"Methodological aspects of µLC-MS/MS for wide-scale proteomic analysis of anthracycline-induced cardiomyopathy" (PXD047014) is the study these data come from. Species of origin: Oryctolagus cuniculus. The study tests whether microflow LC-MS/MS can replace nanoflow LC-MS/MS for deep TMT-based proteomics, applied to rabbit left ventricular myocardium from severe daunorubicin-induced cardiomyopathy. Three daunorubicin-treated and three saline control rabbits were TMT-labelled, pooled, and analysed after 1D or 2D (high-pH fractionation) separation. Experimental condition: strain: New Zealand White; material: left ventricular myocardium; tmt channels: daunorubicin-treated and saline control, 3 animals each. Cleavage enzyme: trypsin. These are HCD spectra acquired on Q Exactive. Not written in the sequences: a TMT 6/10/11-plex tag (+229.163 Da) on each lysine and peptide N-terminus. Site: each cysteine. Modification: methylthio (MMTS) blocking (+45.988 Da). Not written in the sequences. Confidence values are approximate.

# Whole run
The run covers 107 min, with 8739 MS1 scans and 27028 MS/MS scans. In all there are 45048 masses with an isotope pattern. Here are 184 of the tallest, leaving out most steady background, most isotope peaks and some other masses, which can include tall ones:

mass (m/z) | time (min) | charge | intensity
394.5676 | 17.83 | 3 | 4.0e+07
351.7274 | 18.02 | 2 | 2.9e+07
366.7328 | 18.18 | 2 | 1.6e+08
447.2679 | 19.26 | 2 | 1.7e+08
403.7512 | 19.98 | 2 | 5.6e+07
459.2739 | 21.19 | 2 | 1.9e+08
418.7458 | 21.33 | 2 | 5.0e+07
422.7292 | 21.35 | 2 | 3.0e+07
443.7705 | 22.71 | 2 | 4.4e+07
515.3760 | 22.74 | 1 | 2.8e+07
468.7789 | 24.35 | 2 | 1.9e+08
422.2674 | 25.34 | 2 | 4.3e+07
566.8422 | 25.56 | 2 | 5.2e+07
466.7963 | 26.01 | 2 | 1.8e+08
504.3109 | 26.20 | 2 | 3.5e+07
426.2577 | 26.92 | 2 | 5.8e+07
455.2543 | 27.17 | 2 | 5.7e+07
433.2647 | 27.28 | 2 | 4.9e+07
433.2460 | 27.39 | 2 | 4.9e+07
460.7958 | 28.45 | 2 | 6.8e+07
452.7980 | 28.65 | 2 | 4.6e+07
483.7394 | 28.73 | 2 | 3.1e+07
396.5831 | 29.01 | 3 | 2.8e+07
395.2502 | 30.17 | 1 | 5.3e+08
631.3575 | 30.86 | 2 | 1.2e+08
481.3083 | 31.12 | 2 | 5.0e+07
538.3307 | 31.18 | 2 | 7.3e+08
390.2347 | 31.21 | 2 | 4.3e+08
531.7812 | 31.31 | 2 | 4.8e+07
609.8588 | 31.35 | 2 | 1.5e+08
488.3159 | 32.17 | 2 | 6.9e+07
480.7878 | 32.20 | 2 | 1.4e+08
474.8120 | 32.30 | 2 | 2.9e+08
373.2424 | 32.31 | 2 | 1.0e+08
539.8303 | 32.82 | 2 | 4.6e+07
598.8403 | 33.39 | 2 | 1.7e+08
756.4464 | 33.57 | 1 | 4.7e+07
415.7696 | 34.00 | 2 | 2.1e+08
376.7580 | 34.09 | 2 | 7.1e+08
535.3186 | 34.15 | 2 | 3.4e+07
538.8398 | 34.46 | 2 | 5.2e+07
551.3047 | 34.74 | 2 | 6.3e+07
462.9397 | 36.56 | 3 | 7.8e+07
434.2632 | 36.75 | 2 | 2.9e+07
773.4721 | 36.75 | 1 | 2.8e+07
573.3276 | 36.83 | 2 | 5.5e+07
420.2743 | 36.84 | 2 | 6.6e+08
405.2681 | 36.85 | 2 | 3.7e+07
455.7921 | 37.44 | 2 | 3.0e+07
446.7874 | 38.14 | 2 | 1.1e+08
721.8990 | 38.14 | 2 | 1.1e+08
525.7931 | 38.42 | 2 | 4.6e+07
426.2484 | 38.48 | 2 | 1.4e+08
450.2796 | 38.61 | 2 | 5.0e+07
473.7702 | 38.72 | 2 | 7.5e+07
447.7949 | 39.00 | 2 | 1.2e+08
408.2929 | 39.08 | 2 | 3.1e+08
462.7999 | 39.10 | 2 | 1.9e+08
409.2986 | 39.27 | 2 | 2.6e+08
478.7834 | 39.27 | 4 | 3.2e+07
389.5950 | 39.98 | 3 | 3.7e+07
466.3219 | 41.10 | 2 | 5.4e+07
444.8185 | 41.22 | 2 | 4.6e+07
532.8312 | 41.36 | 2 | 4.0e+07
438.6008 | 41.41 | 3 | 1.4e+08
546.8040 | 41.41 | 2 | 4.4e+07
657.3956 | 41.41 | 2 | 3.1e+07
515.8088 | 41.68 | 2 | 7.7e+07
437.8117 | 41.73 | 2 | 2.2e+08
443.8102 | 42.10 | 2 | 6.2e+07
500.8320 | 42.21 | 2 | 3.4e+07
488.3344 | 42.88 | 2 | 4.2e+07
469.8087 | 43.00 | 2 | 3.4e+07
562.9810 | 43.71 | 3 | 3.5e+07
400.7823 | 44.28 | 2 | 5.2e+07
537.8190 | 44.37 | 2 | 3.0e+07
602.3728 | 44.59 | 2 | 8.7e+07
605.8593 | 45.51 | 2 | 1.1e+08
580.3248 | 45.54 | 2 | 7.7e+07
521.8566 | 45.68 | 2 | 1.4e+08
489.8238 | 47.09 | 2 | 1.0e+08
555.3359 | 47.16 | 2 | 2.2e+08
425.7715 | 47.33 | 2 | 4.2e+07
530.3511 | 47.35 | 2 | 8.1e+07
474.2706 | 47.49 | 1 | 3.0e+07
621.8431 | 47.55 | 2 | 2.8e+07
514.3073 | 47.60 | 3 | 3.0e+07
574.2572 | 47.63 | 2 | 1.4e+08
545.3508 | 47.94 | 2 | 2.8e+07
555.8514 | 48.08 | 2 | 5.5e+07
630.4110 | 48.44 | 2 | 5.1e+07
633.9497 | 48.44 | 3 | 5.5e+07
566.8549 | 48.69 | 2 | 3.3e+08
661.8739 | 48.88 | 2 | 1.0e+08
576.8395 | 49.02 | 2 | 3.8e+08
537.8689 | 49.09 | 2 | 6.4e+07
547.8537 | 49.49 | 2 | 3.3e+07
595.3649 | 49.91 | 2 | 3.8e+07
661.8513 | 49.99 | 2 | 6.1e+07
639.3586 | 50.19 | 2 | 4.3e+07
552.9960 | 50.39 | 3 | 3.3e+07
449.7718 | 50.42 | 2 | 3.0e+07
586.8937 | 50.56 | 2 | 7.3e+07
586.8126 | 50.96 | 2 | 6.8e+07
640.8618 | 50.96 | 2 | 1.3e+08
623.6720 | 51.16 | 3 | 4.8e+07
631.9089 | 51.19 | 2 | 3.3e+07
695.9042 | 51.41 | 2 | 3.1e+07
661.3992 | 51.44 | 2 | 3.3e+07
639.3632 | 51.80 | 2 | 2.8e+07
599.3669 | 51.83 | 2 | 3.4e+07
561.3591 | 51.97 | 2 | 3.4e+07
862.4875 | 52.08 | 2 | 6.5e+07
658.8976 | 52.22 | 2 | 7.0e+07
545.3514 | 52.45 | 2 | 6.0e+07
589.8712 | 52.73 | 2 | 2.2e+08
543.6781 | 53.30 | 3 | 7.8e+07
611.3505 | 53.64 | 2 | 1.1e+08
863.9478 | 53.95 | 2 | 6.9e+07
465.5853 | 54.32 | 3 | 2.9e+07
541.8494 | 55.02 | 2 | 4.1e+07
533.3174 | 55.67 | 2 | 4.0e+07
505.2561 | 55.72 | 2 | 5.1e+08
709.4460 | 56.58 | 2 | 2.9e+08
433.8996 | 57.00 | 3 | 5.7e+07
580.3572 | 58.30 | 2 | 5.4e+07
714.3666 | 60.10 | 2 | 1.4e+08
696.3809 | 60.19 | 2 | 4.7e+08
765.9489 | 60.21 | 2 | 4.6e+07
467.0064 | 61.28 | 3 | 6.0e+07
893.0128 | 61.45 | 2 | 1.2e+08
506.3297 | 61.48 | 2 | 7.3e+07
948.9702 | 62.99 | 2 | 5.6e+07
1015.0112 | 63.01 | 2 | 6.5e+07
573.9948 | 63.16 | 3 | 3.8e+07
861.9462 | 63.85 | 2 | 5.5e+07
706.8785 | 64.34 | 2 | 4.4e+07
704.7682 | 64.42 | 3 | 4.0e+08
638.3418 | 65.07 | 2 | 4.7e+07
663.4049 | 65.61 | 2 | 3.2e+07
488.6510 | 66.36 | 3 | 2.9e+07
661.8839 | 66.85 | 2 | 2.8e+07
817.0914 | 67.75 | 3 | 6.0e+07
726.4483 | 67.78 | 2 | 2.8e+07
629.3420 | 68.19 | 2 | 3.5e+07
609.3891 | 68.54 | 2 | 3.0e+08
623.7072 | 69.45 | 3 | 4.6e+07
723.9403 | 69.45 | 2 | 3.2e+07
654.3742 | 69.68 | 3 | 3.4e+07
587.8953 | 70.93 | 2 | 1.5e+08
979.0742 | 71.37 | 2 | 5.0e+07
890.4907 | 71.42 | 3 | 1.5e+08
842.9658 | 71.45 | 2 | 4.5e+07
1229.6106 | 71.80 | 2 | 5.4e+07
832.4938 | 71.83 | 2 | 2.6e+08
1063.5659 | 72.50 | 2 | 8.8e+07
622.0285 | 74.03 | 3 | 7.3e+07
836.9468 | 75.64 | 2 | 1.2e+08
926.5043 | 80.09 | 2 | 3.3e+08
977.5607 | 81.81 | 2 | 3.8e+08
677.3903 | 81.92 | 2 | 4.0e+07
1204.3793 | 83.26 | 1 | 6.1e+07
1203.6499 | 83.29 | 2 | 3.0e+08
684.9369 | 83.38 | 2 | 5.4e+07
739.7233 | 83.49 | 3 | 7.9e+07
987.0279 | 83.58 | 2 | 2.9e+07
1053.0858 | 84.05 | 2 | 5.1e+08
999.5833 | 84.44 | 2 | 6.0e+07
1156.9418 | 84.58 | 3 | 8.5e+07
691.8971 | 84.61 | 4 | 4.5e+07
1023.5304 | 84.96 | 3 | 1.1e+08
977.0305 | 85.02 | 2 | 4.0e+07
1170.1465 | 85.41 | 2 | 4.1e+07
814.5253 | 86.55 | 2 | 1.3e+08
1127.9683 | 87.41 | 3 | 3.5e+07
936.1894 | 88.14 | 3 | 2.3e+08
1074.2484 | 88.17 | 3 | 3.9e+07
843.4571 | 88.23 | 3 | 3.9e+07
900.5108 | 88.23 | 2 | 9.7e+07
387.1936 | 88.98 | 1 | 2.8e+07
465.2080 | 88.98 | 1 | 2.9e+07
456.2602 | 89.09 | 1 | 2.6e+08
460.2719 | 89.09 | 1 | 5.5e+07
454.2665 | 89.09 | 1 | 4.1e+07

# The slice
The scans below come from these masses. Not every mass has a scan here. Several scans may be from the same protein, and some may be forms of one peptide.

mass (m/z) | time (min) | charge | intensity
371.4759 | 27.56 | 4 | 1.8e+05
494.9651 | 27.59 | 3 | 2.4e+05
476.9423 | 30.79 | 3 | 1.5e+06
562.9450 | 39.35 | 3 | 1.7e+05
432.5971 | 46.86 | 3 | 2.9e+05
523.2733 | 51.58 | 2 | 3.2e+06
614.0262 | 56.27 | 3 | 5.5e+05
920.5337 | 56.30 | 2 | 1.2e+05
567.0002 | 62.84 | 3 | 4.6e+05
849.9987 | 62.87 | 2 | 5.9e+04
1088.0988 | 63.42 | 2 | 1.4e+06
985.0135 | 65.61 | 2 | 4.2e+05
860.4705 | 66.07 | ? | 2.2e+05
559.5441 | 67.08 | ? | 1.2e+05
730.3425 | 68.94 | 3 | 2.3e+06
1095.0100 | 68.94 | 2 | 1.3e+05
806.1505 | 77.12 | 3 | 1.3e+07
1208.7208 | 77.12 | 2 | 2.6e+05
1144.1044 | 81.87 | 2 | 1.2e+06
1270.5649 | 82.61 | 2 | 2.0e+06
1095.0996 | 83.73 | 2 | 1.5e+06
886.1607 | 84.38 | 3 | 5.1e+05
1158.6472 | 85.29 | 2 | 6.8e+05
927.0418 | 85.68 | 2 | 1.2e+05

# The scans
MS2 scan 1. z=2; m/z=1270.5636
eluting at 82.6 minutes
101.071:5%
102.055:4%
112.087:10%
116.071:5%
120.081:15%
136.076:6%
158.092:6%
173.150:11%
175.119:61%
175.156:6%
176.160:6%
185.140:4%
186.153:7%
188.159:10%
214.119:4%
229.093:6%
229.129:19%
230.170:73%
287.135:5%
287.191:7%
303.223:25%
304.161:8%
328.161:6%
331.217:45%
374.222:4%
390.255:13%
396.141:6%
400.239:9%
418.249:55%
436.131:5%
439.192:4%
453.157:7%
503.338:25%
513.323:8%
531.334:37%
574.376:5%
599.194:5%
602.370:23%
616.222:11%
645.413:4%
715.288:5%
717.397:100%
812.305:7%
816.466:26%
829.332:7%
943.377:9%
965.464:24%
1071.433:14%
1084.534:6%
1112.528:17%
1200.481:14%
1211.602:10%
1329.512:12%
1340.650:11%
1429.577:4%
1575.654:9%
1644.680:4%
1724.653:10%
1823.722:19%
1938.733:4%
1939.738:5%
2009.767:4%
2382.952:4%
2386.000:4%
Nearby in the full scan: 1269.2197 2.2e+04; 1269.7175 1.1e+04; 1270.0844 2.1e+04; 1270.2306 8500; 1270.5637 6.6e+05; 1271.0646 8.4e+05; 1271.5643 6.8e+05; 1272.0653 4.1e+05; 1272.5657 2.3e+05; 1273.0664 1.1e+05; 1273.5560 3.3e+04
Proposed sequence: TSLADVCFVEEQNNVYCER - very high
Source protein: LIM domain binding 3 (LDB3, A0A5F9D453)
Assigned peaks:
ion	m/z
imm(Q)	101.071
imm(E)	102.055
imm(R-NH3)	112.087
imm(F)	120.081
imm(Y)	136.076
y1-NH3+	158.092
y1+	175.119
int NV	214.119
int NN	229.093
tag ion	230.170
y2-NH3+	287.135
a1+	303.223
y2+	304.161
int NNV	328.161
b1+	331.217
a2+	390.255
int VCF	396.141
b2-H2O+	400.239
b2+	418.249
y3-NH3+	436.131
y3+	453.157
a3+	503.338
b3-H2O+	513.323
b3+	531.334
a4+	574.376
y4-NH3+	599.194
b4+	602.370
y4+	616.222
y5+	715.288
b5+	717.397
y6-NH3+	812.305
b6+	816.466
y6+	829.332
y7+	943.377
b7+	965.464
y8+	1071.433
a8+	1084.534
b8+	1112.528
y9+	1200.481
b9+	1211.602
y10+	1329.512
b10+	1340.650
y12+	1575.654
y13+	1724.653
y14+	1823.722
y15+	1938.733
y15+ 13C	1939.738
y16+	2009.767

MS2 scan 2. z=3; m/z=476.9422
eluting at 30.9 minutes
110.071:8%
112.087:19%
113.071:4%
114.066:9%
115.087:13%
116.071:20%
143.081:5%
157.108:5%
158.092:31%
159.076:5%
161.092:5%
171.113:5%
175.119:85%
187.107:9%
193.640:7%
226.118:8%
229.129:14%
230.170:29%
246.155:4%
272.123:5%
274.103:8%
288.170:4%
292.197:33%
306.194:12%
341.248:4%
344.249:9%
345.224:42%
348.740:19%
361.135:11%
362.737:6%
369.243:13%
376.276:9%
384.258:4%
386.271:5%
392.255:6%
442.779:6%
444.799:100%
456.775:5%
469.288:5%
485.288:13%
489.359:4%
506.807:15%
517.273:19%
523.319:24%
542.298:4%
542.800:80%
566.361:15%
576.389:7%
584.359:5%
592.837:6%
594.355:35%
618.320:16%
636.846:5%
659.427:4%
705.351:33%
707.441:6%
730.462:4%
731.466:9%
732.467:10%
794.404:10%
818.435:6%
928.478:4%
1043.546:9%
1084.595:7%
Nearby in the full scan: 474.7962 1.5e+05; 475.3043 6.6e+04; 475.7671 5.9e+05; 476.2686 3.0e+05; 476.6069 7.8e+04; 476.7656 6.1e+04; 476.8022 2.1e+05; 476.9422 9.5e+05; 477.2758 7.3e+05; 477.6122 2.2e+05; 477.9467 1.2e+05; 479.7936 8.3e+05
Proposed sequence: RPGAISTGDVAR - very high
Source protein: Large ribosomal subunit protein uL3m (MRPL3, G1SIP9)
Assigned peaks:
ion	m/z
imm(R-NH3)	112.087
y1-H2O+	157.108
y1-NH3+	158.092
int TG	159.076
int VA	171.113
y1+	175.119
b1++	193.640
int PGA	226.118
y2-NH3+	229.129
tag ion	230.170
y2+	246.155
int GDV	272.123
int TGD	274.103
b4++	306.194
y3+	345.224
int STGD	361.135
b5++	362.737
b1+	386.271
b7++	456.775
b8++	485.288
y5+	517.273
b3-NH3+	523.319
b9++	542.800
b4-NH3+	594.355
y6+	618.320
y7+	705.351
b5-NH3+	707.441
y8+	818.435
y10-H2O+	928.478
y11+	1043.546
b9+	1084.595

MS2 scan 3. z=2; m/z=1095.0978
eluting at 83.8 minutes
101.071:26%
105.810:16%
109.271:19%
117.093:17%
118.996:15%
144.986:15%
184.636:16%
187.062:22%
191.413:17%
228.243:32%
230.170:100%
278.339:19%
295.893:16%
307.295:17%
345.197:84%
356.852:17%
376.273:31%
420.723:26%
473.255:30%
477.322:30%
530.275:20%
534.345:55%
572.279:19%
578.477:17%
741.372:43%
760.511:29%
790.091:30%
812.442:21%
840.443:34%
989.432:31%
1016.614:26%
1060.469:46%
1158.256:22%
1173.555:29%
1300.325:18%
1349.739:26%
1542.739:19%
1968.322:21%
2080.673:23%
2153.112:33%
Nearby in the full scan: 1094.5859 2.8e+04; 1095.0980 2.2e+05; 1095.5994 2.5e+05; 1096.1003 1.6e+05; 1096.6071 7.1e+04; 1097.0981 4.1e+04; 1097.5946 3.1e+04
Proposed sequence: DQGPNVCALQQILGTK - very high
Source protein: Periostin (POSTN, A0A5F9CD23)
Assigned peaks:
ion	m/z
imm(Q)	101.071
tag ion	230.170
b1+	345.197
y1+	376.273
b2+	473.255
y2+	477.322
b3+	530.275
y3+	534.345
b5+	741.372
y5+	760.511
a6+	812.442
b6+	840.443
b7+	989.432
y7+	1016.614
b8+	1060.469
b9+	1173.555
y10+	1349.739
b12+	1542.739

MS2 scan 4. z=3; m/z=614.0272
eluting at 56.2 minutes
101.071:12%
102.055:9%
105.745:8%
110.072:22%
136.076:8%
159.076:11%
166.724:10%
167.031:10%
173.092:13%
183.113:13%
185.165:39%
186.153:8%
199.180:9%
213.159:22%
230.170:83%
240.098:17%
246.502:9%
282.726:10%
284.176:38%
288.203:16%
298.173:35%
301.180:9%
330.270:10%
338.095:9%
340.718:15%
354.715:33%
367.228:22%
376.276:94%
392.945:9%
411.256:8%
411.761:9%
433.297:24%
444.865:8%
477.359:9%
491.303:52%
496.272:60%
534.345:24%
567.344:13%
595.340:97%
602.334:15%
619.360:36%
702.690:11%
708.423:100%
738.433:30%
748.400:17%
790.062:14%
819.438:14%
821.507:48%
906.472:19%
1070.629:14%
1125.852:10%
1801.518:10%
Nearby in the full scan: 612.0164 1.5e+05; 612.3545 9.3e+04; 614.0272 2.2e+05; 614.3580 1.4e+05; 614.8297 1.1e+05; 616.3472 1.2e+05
Proposed sequence: HEVLLISAEQDK - very high
Source protein: Vigilin (HDLBP, G1T3V0)
Assigned peaks:
ion	m/z
imm(Q)	101.071
imm(E)	102.055
imm(H)	110.072
int SA	159.076
int VL-CO	185.165
int VL	213.159
tag ion	230.170
b3++	298.173
y3-H2O++	301.180
b4++	354.715
b1+	367.228
y1+	376.276
b5++	411.256
y2+	491.303
b2+	496.272
a3+	567.344
b3+	595.340
y3-NH3+	602.334
y3+	619.360
b4+	708.423
y4+	748.400
y5+	819.438
b5+	821.507
y6+	906.472

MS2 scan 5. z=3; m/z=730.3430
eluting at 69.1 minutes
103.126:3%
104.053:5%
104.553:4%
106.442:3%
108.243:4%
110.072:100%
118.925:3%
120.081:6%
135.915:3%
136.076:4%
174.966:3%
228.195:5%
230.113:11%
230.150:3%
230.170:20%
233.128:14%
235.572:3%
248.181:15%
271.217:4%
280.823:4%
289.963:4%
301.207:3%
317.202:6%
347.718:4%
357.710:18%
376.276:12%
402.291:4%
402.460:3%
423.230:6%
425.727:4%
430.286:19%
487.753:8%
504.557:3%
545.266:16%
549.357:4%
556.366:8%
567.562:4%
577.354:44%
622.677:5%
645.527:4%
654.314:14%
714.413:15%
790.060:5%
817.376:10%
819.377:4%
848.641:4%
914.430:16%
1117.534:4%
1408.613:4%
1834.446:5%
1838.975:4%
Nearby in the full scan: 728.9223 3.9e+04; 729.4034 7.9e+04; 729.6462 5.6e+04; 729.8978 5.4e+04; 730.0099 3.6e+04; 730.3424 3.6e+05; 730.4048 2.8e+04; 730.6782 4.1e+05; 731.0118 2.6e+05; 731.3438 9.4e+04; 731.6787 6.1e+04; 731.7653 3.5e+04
Proposed sequence: SLFHMEDGEPYCEK - very high
Source protein: LIM domain binding 3 (LDB3, A0A5F9D453)
Assigned peaks:
ion	m/z
imm(M)	104.053
imm(H)	110.072
imm(F)	120.081
imm(Y)	136.076
tag ion	230.170
b1+	317.202
b4++	357.710
y1+	376.276
a2+	402.291
b5++	423.230
b2+	430.286
b6++	487.753
b7++	545.266
a3+	549.357
b3+	577.354
y3+	654.314
b4+	714.413
y4+	817.376
y5+	914.430

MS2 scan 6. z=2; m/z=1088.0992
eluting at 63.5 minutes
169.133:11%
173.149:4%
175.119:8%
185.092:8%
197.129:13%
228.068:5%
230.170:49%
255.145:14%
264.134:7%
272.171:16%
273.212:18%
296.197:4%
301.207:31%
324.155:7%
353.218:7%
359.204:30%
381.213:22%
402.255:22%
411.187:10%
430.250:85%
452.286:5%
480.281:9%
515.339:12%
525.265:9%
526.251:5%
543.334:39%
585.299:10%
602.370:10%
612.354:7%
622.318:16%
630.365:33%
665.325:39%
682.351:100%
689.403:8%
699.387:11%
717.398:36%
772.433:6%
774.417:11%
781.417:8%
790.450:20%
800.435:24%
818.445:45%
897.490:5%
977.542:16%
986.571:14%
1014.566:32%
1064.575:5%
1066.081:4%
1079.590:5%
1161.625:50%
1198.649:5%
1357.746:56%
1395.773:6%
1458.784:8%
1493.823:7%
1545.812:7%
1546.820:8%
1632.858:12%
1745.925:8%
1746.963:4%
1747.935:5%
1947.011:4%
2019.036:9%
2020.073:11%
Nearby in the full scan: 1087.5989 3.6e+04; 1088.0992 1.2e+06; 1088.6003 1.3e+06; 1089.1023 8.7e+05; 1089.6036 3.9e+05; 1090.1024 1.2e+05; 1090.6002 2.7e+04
Proposed sequence: AELSSTPVPSPVVPPESPR - very high
Source protein: Synaptopodin 2 like (SYNPO2L, G1U7W2)
Assigned peaks:
ion	m/z
int PV-CO	169.133
y1+	175.119
int PS	185.092
int PV	197.129
tag ion	230.170
y2-NH3+	255.145
y2+	272.171
a1+	273.212
int PVV	296.197
b1+	301.207
int PPE	324.155
y3+	359.204
int PVPS	381.213
a2+	402.255
int PPES	411.187
b2+	430.250
int PSPVV	480.281
a3+	515.339
b3+	543.334
y5+	585.299
a4+	602.370
b4-H2O+	612.354
b4+	630.365
y6-NH3+	665.325
y6+	682.351
a5+	689.403
b5-H2O+	699.387
b5+	717.398
y7+	781.417
a6+	790.450
b6-H2O+	800.435
b6+	818.445
b7-H2O+	897.490
y9+	977.542
a8+	986.571
b8+	1014.566
y10+	1064.575
precursor-NH3++	1079.590
y11+	1161.625
b10+	1198.649
y13+	1357.746
y14+	1458.784
y16+	1632.858

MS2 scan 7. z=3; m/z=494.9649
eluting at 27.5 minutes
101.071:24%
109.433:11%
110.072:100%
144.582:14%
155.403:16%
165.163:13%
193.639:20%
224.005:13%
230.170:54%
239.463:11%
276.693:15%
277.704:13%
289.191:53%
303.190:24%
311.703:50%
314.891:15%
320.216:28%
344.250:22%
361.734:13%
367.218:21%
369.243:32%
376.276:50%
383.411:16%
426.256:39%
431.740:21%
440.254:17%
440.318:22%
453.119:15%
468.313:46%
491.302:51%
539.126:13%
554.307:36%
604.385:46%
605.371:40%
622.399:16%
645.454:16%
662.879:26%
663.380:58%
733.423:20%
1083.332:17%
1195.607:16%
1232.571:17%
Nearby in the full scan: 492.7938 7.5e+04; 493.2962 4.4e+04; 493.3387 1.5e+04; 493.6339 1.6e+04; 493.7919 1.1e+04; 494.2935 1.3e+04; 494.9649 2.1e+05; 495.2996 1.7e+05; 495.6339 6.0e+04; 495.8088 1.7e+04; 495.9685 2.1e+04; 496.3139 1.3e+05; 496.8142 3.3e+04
Proposed sequence: RVHQELDK - very high
Source protein: Ankyrin 1 (A0A5F9D7M1)
Assigned peaks:
ion	m/z
imm(Q)	101.071
imm(H)	110.072
b1++	193.639
tag ion	230.170
b3-NH3++	303.190
b3++	311.703
y4++	367.218
y1+	376.276
b5-NH3++	431.740
b5++	440.254
b2-NH3+	468.313
y2+	491.302
b7++	554.307
y3+	604.385
b3-NH3+	605.371
b3+	622.399
y4+	733.423

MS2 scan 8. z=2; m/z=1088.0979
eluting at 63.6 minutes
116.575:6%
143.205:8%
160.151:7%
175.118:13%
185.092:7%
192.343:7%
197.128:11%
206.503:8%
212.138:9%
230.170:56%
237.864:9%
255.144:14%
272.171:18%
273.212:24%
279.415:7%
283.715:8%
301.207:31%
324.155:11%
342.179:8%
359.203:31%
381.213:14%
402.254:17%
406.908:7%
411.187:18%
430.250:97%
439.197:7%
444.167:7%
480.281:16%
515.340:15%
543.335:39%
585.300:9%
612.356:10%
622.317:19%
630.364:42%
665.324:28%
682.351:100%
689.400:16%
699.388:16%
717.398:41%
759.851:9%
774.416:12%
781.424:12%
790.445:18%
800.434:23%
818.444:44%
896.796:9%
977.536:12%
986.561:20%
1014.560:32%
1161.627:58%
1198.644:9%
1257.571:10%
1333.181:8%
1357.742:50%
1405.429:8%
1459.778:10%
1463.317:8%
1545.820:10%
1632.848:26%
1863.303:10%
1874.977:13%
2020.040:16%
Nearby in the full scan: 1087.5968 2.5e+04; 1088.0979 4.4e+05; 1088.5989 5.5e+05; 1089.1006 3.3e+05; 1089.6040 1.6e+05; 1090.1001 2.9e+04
The same precursor as scan 6 and at about the same time. The peaks in common include that scan's y3+, y5+, y6+, y7+, y9+, y11+, y13+ and y16+.
Proposed sequence: AELSSTPVPSPVVPPESPR - very high
Source protein: Synaptopodin 2 like (SYNPO2L, G1U7W2)
Assigned peaks:
ion	m/z
y1+	175.118
int PS	185.092
int PV	197.128
tag ion	230.170
y2-NH3+	255.144
y2+	272.171
a1+	273.212
b1+	301.207
int PPE	324.155
y3-NH3+	342.179
y3+	359.203
int PVPS	381.213
a2+	402.254
int PPES	411.187
b2+	430.250
int PSPVV	480.281
a3+	515.340
b3+	543.335
y5+	585.300
b4-H2O+	612.356
b4+	630.364
y6-NH3+	665.324
y6+	682.351
a5+	689.400
b5-H2O+	699.388
b5+	717.398
y7+	781.424
a6+	790.445
b6-H2O+	800.434
b6+	818.444
y9+	977.536
b8+	1014.560
y11+	1161.627
b10+	1198.644
y13+	1357.742
y15+	1545.820
y16+	1632.848
y18+	1874.977

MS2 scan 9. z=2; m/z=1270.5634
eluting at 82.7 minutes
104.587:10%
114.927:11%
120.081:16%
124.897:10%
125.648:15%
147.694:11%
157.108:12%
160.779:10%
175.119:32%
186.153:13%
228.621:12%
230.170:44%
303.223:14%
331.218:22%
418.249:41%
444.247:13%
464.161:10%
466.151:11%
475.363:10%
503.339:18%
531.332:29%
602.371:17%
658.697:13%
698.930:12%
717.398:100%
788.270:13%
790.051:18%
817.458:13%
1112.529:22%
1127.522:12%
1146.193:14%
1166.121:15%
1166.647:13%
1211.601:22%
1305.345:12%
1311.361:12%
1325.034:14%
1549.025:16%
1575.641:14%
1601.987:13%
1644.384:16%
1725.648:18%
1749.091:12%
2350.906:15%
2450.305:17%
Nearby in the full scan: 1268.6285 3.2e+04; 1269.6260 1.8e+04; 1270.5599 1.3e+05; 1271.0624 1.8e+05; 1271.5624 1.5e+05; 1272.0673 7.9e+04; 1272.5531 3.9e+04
Same precursor as scan 1 and at about the same time. The peaks in common include scan 1's b2+, b3+, b4+, b5+, b8+, b9+, y1+ and y12+.
Proposed sequence: TSLADVCFVEEQNNVYCER - very high
Source protein: LIM domain binding 3 (LDB3, A0A5F9D453)
Assigned peaks:
ion	m/z
imm(F)	120.081
y1-H2O+	157.108
y1+	175.119
tag ion	230.170
a1+	303.223
b1+	331.218
b2+	418.249
a3+	503.339
b3+	531.332
b4+	602.371
b5+	717.398
b8+	1112.529
b9+	1211.601
y12+	1575.641

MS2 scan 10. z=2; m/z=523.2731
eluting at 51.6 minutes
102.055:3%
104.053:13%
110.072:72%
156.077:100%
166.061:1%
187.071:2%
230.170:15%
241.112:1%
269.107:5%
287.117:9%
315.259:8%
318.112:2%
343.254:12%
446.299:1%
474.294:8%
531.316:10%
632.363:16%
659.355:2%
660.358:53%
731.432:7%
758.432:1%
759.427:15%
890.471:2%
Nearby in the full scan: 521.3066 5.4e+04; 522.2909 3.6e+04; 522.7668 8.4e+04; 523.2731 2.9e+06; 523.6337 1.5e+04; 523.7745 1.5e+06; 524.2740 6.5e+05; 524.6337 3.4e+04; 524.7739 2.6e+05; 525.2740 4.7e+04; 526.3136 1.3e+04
Proposed sequence: IMGEVMH - very high
Source protein: LIM domain binding 3 (LDB3, A0A5F9D453)
Assigned peaks:
ion	m/z
imm(E)	102.055
imm(M)	104.053
imm(H)	110.072
y1+	156.077
int GE	187.071
tag ion	230.170
y2-H2O+	269.107
y2+	287.117
a1+	315.259
int MGE	318.112
b1+	343.254
a2+	446.299
b2+	474.294
b3+	531.316
a4+	632.363
b4+	660.358
a5+	731.432
b5+	759.427
b6+	890.471

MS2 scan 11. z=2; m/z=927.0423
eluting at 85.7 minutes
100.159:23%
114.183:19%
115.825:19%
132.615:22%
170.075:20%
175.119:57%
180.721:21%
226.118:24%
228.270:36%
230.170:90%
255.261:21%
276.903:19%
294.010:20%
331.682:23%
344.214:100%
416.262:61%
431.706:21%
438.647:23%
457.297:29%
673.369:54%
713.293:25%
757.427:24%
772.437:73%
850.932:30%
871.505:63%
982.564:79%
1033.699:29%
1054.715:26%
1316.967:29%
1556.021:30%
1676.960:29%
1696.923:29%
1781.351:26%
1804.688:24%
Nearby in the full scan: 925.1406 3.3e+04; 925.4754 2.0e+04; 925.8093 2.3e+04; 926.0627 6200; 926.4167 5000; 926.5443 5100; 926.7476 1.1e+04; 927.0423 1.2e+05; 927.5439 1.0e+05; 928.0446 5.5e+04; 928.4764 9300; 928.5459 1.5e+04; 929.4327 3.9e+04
Proposed sequence: NLSEVVPQLLDQLR - very high
Source protein: Laminin subunit alpha-4 (LAMA4, G1SXN3)
Assigned peaks:
ion	m/z
y1+	175.119
int PQ	226.118
tag ion	230.170
b1+	344.214
y3+	416.262
b2+	457.297
b4+	673.369
b5+	772.437
b6+	871.505
y8+	982.564

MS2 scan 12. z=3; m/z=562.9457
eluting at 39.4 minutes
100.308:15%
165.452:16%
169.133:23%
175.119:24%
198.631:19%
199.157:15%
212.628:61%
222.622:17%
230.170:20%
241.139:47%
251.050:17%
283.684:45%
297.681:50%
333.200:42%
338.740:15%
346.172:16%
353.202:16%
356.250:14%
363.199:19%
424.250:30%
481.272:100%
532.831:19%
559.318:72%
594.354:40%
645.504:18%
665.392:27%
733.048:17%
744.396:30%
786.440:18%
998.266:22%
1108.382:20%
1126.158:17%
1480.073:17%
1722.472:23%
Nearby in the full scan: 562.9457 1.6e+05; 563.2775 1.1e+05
Proposed sequence: GHGLACEGQPVTSR - very high
Source protein: FGGY carbohydrate kinase domain-containing protein (HOOK1, A0A5F9CG43)
Assigned peaks:
ion	m/z
y1+	175.119
b2++	212.628
tag ion	230.170
b3++	241.139
b4++	297.681
b5++	333.200
y3-NH3+	346.172
y3+	363.199
b2+	424.250
b3+	481.272
y5+	559.318
b4+	594.354
b5+	665.392
y7+	744.396

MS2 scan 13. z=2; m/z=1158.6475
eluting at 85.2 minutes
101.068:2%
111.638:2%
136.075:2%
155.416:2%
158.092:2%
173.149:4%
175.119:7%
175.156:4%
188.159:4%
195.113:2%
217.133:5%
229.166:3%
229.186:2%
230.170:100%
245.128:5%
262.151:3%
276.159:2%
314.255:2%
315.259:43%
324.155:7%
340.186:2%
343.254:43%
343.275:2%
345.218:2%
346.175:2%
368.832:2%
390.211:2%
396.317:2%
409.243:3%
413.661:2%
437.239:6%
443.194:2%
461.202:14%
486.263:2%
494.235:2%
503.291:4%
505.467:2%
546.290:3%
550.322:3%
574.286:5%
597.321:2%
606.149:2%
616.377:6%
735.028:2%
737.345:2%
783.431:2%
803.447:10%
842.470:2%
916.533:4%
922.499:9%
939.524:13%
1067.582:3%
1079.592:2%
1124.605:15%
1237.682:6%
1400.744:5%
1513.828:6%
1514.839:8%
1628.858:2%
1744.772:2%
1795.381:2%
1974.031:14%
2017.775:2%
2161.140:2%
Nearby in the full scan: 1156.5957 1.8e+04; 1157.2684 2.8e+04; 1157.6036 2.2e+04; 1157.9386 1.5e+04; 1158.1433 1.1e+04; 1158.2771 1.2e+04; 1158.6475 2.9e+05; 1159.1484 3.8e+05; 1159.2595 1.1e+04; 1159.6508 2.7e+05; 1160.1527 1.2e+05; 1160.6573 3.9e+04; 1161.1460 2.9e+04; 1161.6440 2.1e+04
Proposed sequence: IPFTDIYIGGAPPEILQSR - very high
Source protein: Laminin subunit alpha-4 (LAMA4, G1SXN3)
Assigned peaks:
ion	m/z
imm(Y)	136.075
y1-NH3+	158.092
y1+	175.119
int PP	195.113
tag ion	230.170
y2-NH3+	245.128
y2+	262.151
a1+	315.259
int PPE	324.155
int PEI	340.186
b1+	343.254
int PFT	346.175
y3+	390.211
int PPEI	437.239
int PFTD	461.202
y4-NH3+	486.263
y4+	503.291
int PPEIL	550.322
int PFTDI	574.286
y5+	616.377
int PFTDIY	737.345
b5+	803.447
y7+	842.470
b6+	916.533
y8-NH3+	922.499
y8+	939.524
y10+	1067.582
b7+	1079.592
y11+	1124.605
y12+	1237.682
y13+	1400.744
y14+	1513.828
y14+ 13C	1514.839
y15+	1628.858
y18+	1974.031

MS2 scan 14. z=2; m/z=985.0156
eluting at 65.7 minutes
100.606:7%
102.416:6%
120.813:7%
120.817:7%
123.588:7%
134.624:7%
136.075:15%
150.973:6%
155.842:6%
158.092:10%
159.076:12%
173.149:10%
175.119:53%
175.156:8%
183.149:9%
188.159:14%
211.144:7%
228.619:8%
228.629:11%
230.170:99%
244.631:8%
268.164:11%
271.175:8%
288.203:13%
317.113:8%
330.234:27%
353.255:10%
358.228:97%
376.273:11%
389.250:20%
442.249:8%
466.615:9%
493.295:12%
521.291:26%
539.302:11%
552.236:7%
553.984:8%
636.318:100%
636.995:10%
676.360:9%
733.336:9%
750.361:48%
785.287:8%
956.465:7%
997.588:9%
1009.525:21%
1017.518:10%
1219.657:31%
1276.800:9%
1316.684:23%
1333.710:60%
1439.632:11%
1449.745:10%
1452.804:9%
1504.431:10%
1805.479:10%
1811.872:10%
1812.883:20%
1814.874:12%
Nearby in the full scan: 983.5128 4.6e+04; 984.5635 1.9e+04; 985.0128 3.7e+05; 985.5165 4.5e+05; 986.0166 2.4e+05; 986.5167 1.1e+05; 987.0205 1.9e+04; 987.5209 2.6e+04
Proposed sequence: QYN(deam)NPIGLYSAETLR - very high
Source protein: LIM domain binding 3 (LDB3, A0A5F9D453)
Assigned peaks:
ion	m/z
imm(Y)	136.075
y1-NH3+	158.092
int SA	159.076
y1+	175.119
int PI-CO	183.149
int PI	211.144
tag ion	230.170
int PIG	268.164
y2-NH3+	271.175
y2+	288.203
a1+	330.234
b1+	358.228
y3+	389.250
a2+	493.295
b2+	521.291
b3+	636.318
y6+	676.360
b4-NH3+	733.336
b4+	750.361
y9+	1009.525
b7+	1017.518
y11+	1219.657
y12-NH3+	1316.684
y12+	1333.710

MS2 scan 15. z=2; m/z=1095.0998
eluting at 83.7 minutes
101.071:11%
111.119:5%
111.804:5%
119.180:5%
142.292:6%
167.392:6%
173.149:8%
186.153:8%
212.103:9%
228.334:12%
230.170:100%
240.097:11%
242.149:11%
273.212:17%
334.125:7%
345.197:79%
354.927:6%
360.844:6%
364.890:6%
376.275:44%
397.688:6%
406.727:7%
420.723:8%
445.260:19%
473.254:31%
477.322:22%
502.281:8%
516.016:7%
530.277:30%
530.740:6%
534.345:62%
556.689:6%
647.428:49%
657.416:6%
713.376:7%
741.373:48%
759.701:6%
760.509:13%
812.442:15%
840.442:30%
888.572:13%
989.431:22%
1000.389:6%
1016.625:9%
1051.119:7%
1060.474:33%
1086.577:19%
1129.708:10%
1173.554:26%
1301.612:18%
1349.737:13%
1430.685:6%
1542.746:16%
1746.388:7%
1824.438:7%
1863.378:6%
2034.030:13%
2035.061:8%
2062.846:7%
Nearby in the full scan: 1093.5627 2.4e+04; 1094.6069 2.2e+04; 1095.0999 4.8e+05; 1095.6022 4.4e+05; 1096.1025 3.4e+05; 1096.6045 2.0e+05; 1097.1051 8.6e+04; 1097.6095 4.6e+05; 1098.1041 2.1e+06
Same precursor as scan 3 and at about the same time. The peaks in common include that scan's b9+, b12+, y1+, y2+, y3+, y5+, y7+ and y10+.
Proposed sequence: DQGPNVCALQQILGTK - very high
Source protein: Periostin (POSTN, A0A5F9CD23)
Assigned peaks:
ion	m/z
imm(Q)	101.071
int PN	212.103
tag ion	230.170
int LQ	242.149
int CAL	334.125
b1+	345.197
y1+	376.275
a2+	445.260
b2+	473.254
y2+	477.322
a3+	502.281
b3+	530.277
y3+	534.345
y4+	647.428
a5+	713.376
b5+	741.373
y5+	760.509
a6+	812.442
b6+	840.442
y6+	888.572
b7+	989.431
y7+	1016.625
b8+	1060.474
precursor-NH3++	1086.577
y8+	1129.708
b9+	1173.554
b10+	1301.612
y10+	1349.737
b12+	1542.746

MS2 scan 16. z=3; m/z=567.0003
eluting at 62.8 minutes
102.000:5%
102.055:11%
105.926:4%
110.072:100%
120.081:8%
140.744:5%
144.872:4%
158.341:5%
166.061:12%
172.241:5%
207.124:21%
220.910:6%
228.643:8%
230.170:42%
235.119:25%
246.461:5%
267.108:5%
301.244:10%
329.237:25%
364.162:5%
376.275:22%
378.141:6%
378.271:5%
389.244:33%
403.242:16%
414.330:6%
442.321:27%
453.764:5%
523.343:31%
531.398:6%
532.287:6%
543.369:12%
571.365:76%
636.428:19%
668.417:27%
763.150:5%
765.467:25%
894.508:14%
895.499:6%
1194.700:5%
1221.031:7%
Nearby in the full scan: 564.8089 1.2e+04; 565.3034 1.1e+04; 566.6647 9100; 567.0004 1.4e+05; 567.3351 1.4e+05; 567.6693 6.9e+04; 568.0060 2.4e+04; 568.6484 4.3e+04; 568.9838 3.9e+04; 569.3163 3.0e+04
Proposed sequence: VLEPHEELFK - very high
Source protein: Evolutionarily conserved signaling intermediate in Toll pathway, mitochondrial (ECSIT, G1SLP7)
Assigned peaks:
ion	m/z
imm(E)	102.055
imm(H)	110.072
imm(F)	120.081
int PH-CO	207.124
tag ion	230.170
int PH	235.119
int HE	267.108
a1+	301.244
b1+	329.237
int EPH	364.162
y1+	376.275
b5++	403.242
a2+	414.330
b2+	442.321
y2+	523.343
b7++	532.287
a3+	543.369
b3+	571.365
y3+	636.428
b4+	668.417
y4+	765.467
y5+	894.508

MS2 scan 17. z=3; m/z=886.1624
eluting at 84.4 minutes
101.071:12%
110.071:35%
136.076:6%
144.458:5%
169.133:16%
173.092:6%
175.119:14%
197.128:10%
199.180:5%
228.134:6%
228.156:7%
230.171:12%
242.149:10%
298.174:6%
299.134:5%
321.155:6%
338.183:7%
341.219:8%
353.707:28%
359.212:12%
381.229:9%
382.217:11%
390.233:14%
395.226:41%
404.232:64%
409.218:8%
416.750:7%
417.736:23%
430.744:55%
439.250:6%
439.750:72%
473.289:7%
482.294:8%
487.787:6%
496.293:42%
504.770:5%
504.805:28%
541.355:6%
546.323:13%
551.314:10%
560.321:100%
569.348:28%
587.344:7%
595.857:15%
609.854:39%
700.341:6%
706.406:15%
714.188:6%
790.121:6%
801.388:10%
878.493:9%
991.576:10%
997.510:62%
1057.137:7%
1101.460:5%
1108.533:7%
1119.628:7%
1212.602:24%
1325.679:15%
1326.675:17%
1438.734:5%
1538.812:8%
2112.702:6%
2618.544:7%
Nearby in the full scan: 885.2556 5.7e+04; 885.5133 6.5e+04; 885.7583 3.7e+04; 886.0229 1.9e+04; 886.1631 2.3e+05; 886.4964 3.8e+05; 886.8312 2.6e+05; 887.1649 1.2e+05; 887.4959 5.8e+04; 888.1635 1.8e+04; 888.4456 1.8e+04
Proposed sequence: EPLHTALQVLLSQPVTYQAYR - very high
Source protein: BCL2 like 13 (BCL2L13, G1TB74)
Assigned peaks:
ion	m/z
imm(Q)	101.071
imm(H)	110.071
imm(Y)	136.076
int PV-CO	169.133
int TA	173.092
y1+	175.119
int PV	197.128
int QV	228.134
tag ion	230.171
int LQ	242.149
int PVT	298.174
y2-NH3+	321.155
y2+	338.183
int LQV	341.219
b4++	353.707
b1+	359.212
b5-H2O++	395.226
b5++	404.232
y3+	409.218
b6-H2O++	430.744
b6++	439.750
b7++	496.293
a3+	541.355
b8-H2O++	551.314
b8++	560.321
b3+	569.348
b9++	609.854
y5+	700.341
b4+	706.406
y6+	801.388
b6+	878.493
b7+	991.576
y8+	997.510
y9-NH3+	1108.533
b8+	1119.628
y10+	1212.602
y11+	1325.679
y11+ 13C	1326.675

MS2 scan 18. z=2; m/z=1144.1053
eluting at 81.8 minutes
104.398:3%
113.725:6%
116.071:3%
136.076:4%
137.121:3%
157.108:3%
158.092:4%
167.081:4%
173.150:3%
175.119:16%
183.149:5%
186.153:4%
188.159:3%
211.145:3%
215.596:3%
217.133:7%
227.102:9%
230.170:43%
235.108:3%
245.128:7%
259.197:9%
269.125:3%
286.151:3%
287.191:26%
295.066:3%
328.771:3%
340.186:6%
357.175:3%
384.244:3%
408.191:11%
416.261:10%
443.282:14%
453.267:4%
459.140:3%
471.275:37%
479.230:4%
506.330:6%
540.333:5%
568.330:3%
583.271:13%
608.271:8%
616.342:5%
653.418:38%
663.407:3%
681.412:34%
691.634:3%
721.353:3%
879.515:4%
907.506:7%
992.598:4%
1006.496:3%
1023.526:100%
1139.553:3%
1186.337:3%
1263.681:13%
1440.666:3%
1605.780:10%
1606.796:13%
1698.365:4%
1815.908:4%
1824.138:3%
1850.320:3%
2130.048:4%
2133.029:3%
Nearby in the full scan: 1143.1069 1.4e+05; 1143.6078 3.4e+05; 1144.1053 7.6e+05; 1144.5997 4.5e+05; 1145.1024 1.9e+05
Proposed sequence: GPSPIPELQDPFYAELQR at M+1 - very high
Source protein: Synaptopodin 2 like (SYNPO2L, G1U7W2)
Assigned peaks:
ion	m/z
imm(Y)	136.076
y1-H2O+	157.108
y1-NH3+	158.092
y1+	175.119
int PI-CO	183.149
int PI	211.145
int PF-CO	217.133
int PE	227.102
tag ion	230.170
int YA	235.108
int PF	245.128
a1+	259.197
y2-NH3+	286.151
b1+	287.191
int IPE	340.186
int LQD	357.175
b2+	384.244
int PFY	408.191
y3+	416.261
a3+	443.282
b3-H2O+	453.267
b3+	471.275
int PFYA	479.230
a4+	540.333
b4+	568.330
int PELQD	583.271
int PFYAE	608.271
y5+	616.342
a5+	653.418
b5-H2O+	663.407
b5+	681.412
int PFYAEL	721.353
a7+	879.515
b7+	907.506
y8-NH3+	1006.496
y8+	1023.526
b10+	1263.681
y13+	1605.780
y13+ 13C	1606.796

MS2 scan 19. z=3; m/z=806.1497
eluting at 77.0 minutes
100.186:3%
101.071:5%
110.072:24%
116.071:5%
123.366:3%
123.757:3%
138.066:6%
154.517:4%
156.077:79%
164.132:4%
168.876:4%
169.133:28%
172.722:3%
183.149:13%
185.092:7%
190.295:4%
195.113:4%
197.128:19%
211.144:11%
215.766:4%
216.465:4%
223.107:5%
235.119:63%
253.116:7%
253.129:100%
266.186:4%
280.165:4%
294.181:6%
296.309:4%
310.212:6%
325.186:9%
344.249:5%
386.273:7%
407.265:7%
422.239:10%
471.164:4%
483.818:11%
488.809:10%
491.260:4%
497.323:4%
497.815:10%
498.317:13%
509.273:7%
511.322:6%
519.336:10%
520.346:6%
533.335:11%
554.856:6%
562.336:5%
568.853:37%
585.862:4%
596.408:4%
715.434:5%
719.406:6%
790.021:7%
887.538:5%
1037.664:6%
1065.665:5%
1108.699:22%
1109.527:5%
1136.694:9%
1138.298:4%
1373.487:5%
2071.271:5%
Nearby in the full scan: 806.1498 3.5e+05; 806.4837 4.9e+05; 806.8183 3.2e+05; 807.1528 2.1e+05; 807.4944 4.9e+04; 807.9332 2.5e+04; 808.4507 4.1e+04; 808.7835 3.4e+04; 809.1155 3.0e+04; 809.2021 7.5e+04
Proposed sequence: RPIPISTAAPPVQSPLPVIPH - high
Source protein: LIM domain binding 3 (LDB3, A0A5F9D453)
Assigned peaks:
ion	m/z
imm(Q)	101.071
imm(H)	110.072
y1-H2O+	138.066
y1+	156.077
int PV-CO	169.133
int PI-CO	183.149
int SP	185.092
int PP	195.113
int PV	197.128
int PI	211.144
y2-H2O+	235.119
y2+	253.129
int PPV	294.181
int LPV	310.212
int PVQ	325.186
b1+	386.273
int PLPV	407.265
int PPVQ	422.239
b7-H2O++	488.809
b7++	497.815
b7++ 13C	498.317
int PPVQS	509.273
int PLPVI	520.346
b8++	533.335
y5+	562.336
b9++	568.853
b3+	596.408
b12++	715.434
a8+	1037.664
b8+	1065.665
a9+	1108.699
b9+	1136.694

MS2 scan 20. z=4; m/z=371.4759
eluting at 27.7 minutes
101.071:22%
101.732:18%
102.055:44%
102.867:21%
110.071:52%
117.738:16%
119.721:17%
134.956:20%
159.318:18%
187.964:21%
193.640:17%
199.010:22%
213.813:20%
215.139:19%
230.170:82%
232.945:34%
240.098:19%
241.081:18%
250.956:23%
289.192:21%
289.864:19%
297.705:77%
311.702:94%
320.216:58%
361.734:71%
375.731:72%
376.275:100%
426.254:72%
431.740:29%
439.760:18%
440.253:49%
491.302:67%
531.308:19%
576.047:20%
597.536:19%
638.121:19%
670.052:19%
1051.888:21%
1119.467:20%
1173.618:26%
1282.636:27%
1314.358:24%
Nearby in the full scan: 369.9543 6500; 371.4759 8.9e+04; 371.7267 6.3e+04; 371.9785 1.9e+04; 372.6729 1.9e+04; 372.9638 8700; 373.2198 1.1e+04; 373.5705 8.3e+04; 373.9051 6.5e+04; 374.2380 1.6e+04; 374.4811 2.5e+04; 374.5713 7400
Same neutral mass as scan 7, in a different charge state and at about the same time. Shared peaks include scan 7's b1++, b3++, b5++, y1+ and y2+.
Proposed sequence: RVHQELDK - very high
Source protein: Ankyrin 1 (A0A5F9D7M1)
Assigned peaks:
ion	m/z
imm(Q)	101.071
imm(E)	102.055
imm(H)	110.071
b1++	193.640
tag ion	230.170
b3++	311.702
b4++	375.731
y1+	376.275
b5-NH3++	431.740
b5++	440.253
y2+	491.302

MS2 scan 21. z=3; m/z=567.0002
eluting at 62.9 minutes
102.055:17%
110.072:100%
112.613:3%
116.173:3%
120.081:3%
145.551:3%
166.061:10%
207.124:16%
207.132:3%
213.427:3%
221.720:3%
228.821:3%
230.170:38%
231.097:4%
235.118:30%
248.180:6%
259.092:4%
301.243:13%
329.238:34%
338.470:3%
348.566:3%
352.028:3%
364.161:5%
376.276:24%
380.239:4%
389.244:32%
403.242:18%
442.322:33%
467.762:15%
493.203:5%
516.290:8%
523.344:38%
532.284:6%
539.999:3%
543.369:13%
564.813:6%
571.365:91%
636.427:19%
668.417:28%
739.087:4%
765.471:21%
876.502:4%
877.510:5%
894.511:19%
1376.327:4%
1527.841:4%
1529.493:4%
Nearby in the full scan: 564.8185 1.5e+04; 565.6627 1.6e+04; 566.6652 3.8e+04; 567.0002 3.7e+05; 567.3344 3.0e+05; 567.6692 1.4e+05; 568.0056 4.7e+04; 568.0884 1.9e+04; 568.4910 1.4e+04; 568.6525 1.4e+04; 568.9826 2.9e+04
Same precursor as scan 16 and at about the same time. The peaks in common include scan 16's b4+, b5++, b7++, y1+, y2+, y3+, y4+ and y5+.
Proposed sequence: VLEPHEELFK - very high
Source protein: Evolutionarily conserved signaling intermediate in Toll pathway, mitochondrial (ECSIT, G1SLP7)
Assigned peaks:
ion	m/z
imm(E)	102.055
imm(H)	110.072
imm(F)	120.081
int PH-CO	207.124
tag ion	230.170
int EE-CO	231.097
int PH	235.118
int EE	259.092
a1+	301.243
b1+	329.238
int EPH	364.161
y1+	376.276
b5++	403.242
b2+	442.322
b6++	467.762
int EPHE	493.203
y6++	516.290
y2+	523.344
b7++	532.284
a3+	543.369
y7++	564.813
b3+	571.365
y3+	636.427
b4+	668.417
y4+	765.471
y5-H2O+	876.502
y5-H2O+ 13C	877.510
y5+	894.511

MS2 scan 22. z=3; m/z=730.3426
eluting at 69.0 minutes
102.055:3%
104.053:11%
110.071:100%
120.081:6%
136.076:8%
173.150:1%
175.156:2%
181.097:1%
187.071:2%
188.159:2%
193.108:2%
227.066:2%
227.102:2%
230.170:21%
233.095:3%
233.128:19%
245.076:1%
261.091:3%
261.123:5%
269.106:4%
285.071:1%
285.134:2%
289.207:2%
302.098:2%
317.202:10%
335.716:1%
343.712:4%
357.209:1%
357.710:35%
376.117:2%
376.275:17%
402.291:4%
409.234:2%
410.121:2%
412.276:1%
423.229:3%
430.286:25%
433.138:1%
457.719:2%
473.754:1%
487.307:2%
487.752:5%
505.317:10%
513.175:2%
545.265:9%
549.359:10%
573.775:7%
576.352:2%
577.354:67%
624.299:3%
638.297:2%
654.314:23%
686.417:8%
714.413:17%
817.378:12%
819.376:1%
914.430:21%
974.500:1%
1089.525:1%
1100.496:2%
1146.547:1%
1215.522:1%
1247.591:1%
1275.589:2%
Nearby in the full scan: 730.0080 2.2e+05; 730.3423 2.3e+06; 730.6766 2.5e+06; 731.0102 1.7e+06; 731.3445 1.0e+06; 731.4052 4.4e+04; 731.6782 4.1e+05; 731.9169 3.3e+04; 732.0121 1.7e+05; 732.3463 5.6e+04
The same precursor as scan 5 and at about the same time. Recurring here: scan 5's b4++, b5++, b6++, b7++, y1+, y3+, y4+ and y5+.
Proposed sequence: SLFHMEDGEPYCEK - very high
Source protein: LIM domain binding 3 (LDB3, A0A5F9D453)
Assigned peaks:
ion	m/z
imm(E)	102.055
imm(M)	104.053
imm(H)	110.071
imm(F)	120.081
imm(Y)	136.076
int GE	187.071
int ED-H2O	227.066
int EP	227.102
tag ion	230.170
int ME-CO	233.095
int PY-CO	233.128
int ED	245.076
int ME	261.091
int PY	261.123
int HM	269.106
int FH	285.134
a1+	289.207
int EDG	302.098
b1+	317.202
b4++	357.710
int MED	376.117
y1+	376.275
a2+	402.291
int PYC	410.121
b2-H2O+	412.276
b5++	423.229
b2+	430.286
int MEDG	433.138
y5++	457.719
y2-H2O+	487.307
b6++	487.752
y2+	505.317
int HMED	513.175
b7++	545.265
a3+	549.359
b8++	573.775
b3+	577.354
b9++	638.297
y3+	654.314
a4+	686.417
b4+	714.413
y4+	817.378
y5+	914.430
b6+	974.500
b7+	1089.525
y7+	1100.496
b8+	1146.547
y8+	1215.522
a9+	1247.591
b9+	1275.589

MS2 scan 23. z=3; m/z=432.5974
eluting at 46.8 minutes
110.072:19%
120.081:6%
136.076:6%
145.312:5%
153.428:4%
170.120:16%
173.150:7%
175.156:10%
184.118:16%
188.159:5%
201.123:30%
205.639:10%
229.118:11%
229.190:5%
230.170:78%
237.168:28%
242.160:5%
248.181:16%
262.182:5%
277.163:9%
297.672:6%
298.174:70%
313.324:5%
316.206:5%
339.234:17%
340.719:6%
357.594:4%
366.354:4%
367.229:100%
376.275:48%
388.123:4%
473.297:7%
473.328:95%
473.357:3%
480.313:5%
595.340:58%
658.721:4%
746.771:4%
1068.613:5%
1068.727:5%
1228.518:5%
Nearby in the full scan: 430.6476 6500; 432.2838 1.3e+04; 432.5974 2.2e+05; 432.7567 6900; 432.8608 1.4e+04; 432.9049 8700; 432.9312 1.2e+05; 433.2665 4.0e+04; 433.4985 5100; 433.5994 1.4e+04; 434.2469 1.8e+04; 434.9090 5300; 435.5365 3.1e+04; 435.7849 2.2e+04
Proposed sequence: HIDIDPK - high
Source protein: Glucosamine-6-phosphate isomerase (GNPDA2, G1TEQ9)
Assigned peaks:
ion	m/z
imm(H)	110.072
b1++	184.118
int ID-CO	201.123
int ID	229.118
tag ion	230.170
y2++	237.168
b3++	298.174
a1+	339.234
b1+	367.229
y1+	376.275
y2+	473.328
b2+	480.313
b3+	595.340

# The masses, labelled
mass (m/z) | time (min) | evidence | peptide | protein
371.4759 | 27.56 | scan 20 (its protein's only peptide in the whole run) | RVHQELDK | Ankyrin 1 (A0A5F9D7M1) (rests on one peptide)
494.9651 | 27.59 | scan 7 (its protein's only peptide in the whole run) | RVHQELDK | Ankyrin 1 (A0A5F9D7M1) (rests on one peptide)
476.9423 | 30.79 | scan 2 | RPGAISTGDVAR | MRPL3
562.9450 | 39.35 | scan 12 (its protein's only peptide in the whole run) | GHGLACEGQPVTSR | HOOK1 (rests on one peptide)
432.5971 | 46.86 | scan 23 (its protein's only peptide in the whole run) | HIDIDPK | GNPDA2 (rests on one peptide)
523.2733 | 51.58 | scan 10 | IMGEVMH | LDB3
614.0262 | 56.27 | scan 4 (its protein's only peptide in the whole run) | HEVLLISAEQDK | HDLBP (rests on one peptide)
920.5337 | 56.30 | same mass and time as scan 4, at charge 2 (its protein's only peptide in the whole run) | HEVLLISAEQDK | HDLBP (rests on one peptide)
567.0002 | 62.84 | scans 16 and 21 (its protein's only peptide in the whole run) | VLEPHEELFK | ECSIT (rests on one peptide)
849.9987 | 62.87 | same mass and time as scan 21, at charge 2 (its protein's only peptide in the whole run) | VLEPHEELFK | ECSIT (rests on one peptide)
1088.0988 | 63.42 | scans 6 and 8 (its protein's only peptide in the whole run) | AELSSTPVPSPVVPPESPR | SYNPO2L (rests on one peptide)
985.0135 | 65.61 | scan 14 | QYN(deam)NPIGLYSAETLR | LDB3
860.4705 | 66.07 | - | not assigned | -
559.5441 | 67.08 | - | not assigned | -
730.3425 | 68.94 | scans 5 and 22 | SLFHMEDGEPYCEK | LDB3
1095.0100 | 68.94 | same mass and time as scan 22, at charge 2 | SLFHMEDGEPYCEK | LDB3
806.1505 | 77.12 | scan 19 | RPIPISTAAPPVQSPLPVIPH | LDB3
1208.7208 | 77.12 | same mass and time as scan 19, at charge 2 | RPIPISTAAPPVQSPLPVIPH | LDB3
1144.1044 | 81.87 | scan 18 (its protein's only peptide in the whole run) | GPSPIPELQDPFYAELQR at M+1 | SYNPO2L (rests on one peptide)
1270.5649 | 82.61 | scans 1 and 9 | TSLADVCFVEEQNNVYCER | LDB3
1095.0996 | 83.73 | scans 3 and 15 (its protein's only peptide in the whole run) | DQGPNVCALQQILGTK | POSTN (rests on one peptide)
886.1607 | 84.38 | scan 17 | EPLHTALQVLLSQPVTYQAYR | BCL2L13
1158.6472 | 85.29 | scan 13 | IPFTDIYIGGAPPEILQSR | LAMA4
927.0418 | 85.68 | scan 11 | NLSEVVPQLLDQLR | LAMA4

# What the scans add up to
- Scans 1, 5, 9, 10, 14, 19 and 22: 5 peptides of LIM domain binding 3 (LDB3, A0A5F9D453). These scans cover residues 85-105, 178-192, 623-641, 658-664 and 687-700 of its 768 residues.
- Scans 6, 8 and 18: 2 peptides of Synaptopodin 2 like (SYNPO2L, G1U7W2). These scans cover residues 15-32 and 689-707 of its 744 residues.
- Scans 11 and 13: 2 peptides of Laminin subunit alpha-4 (LAMA4, G1SXN3). These scans cover residues 696-709 and 1077-1095 of its 1732 residues.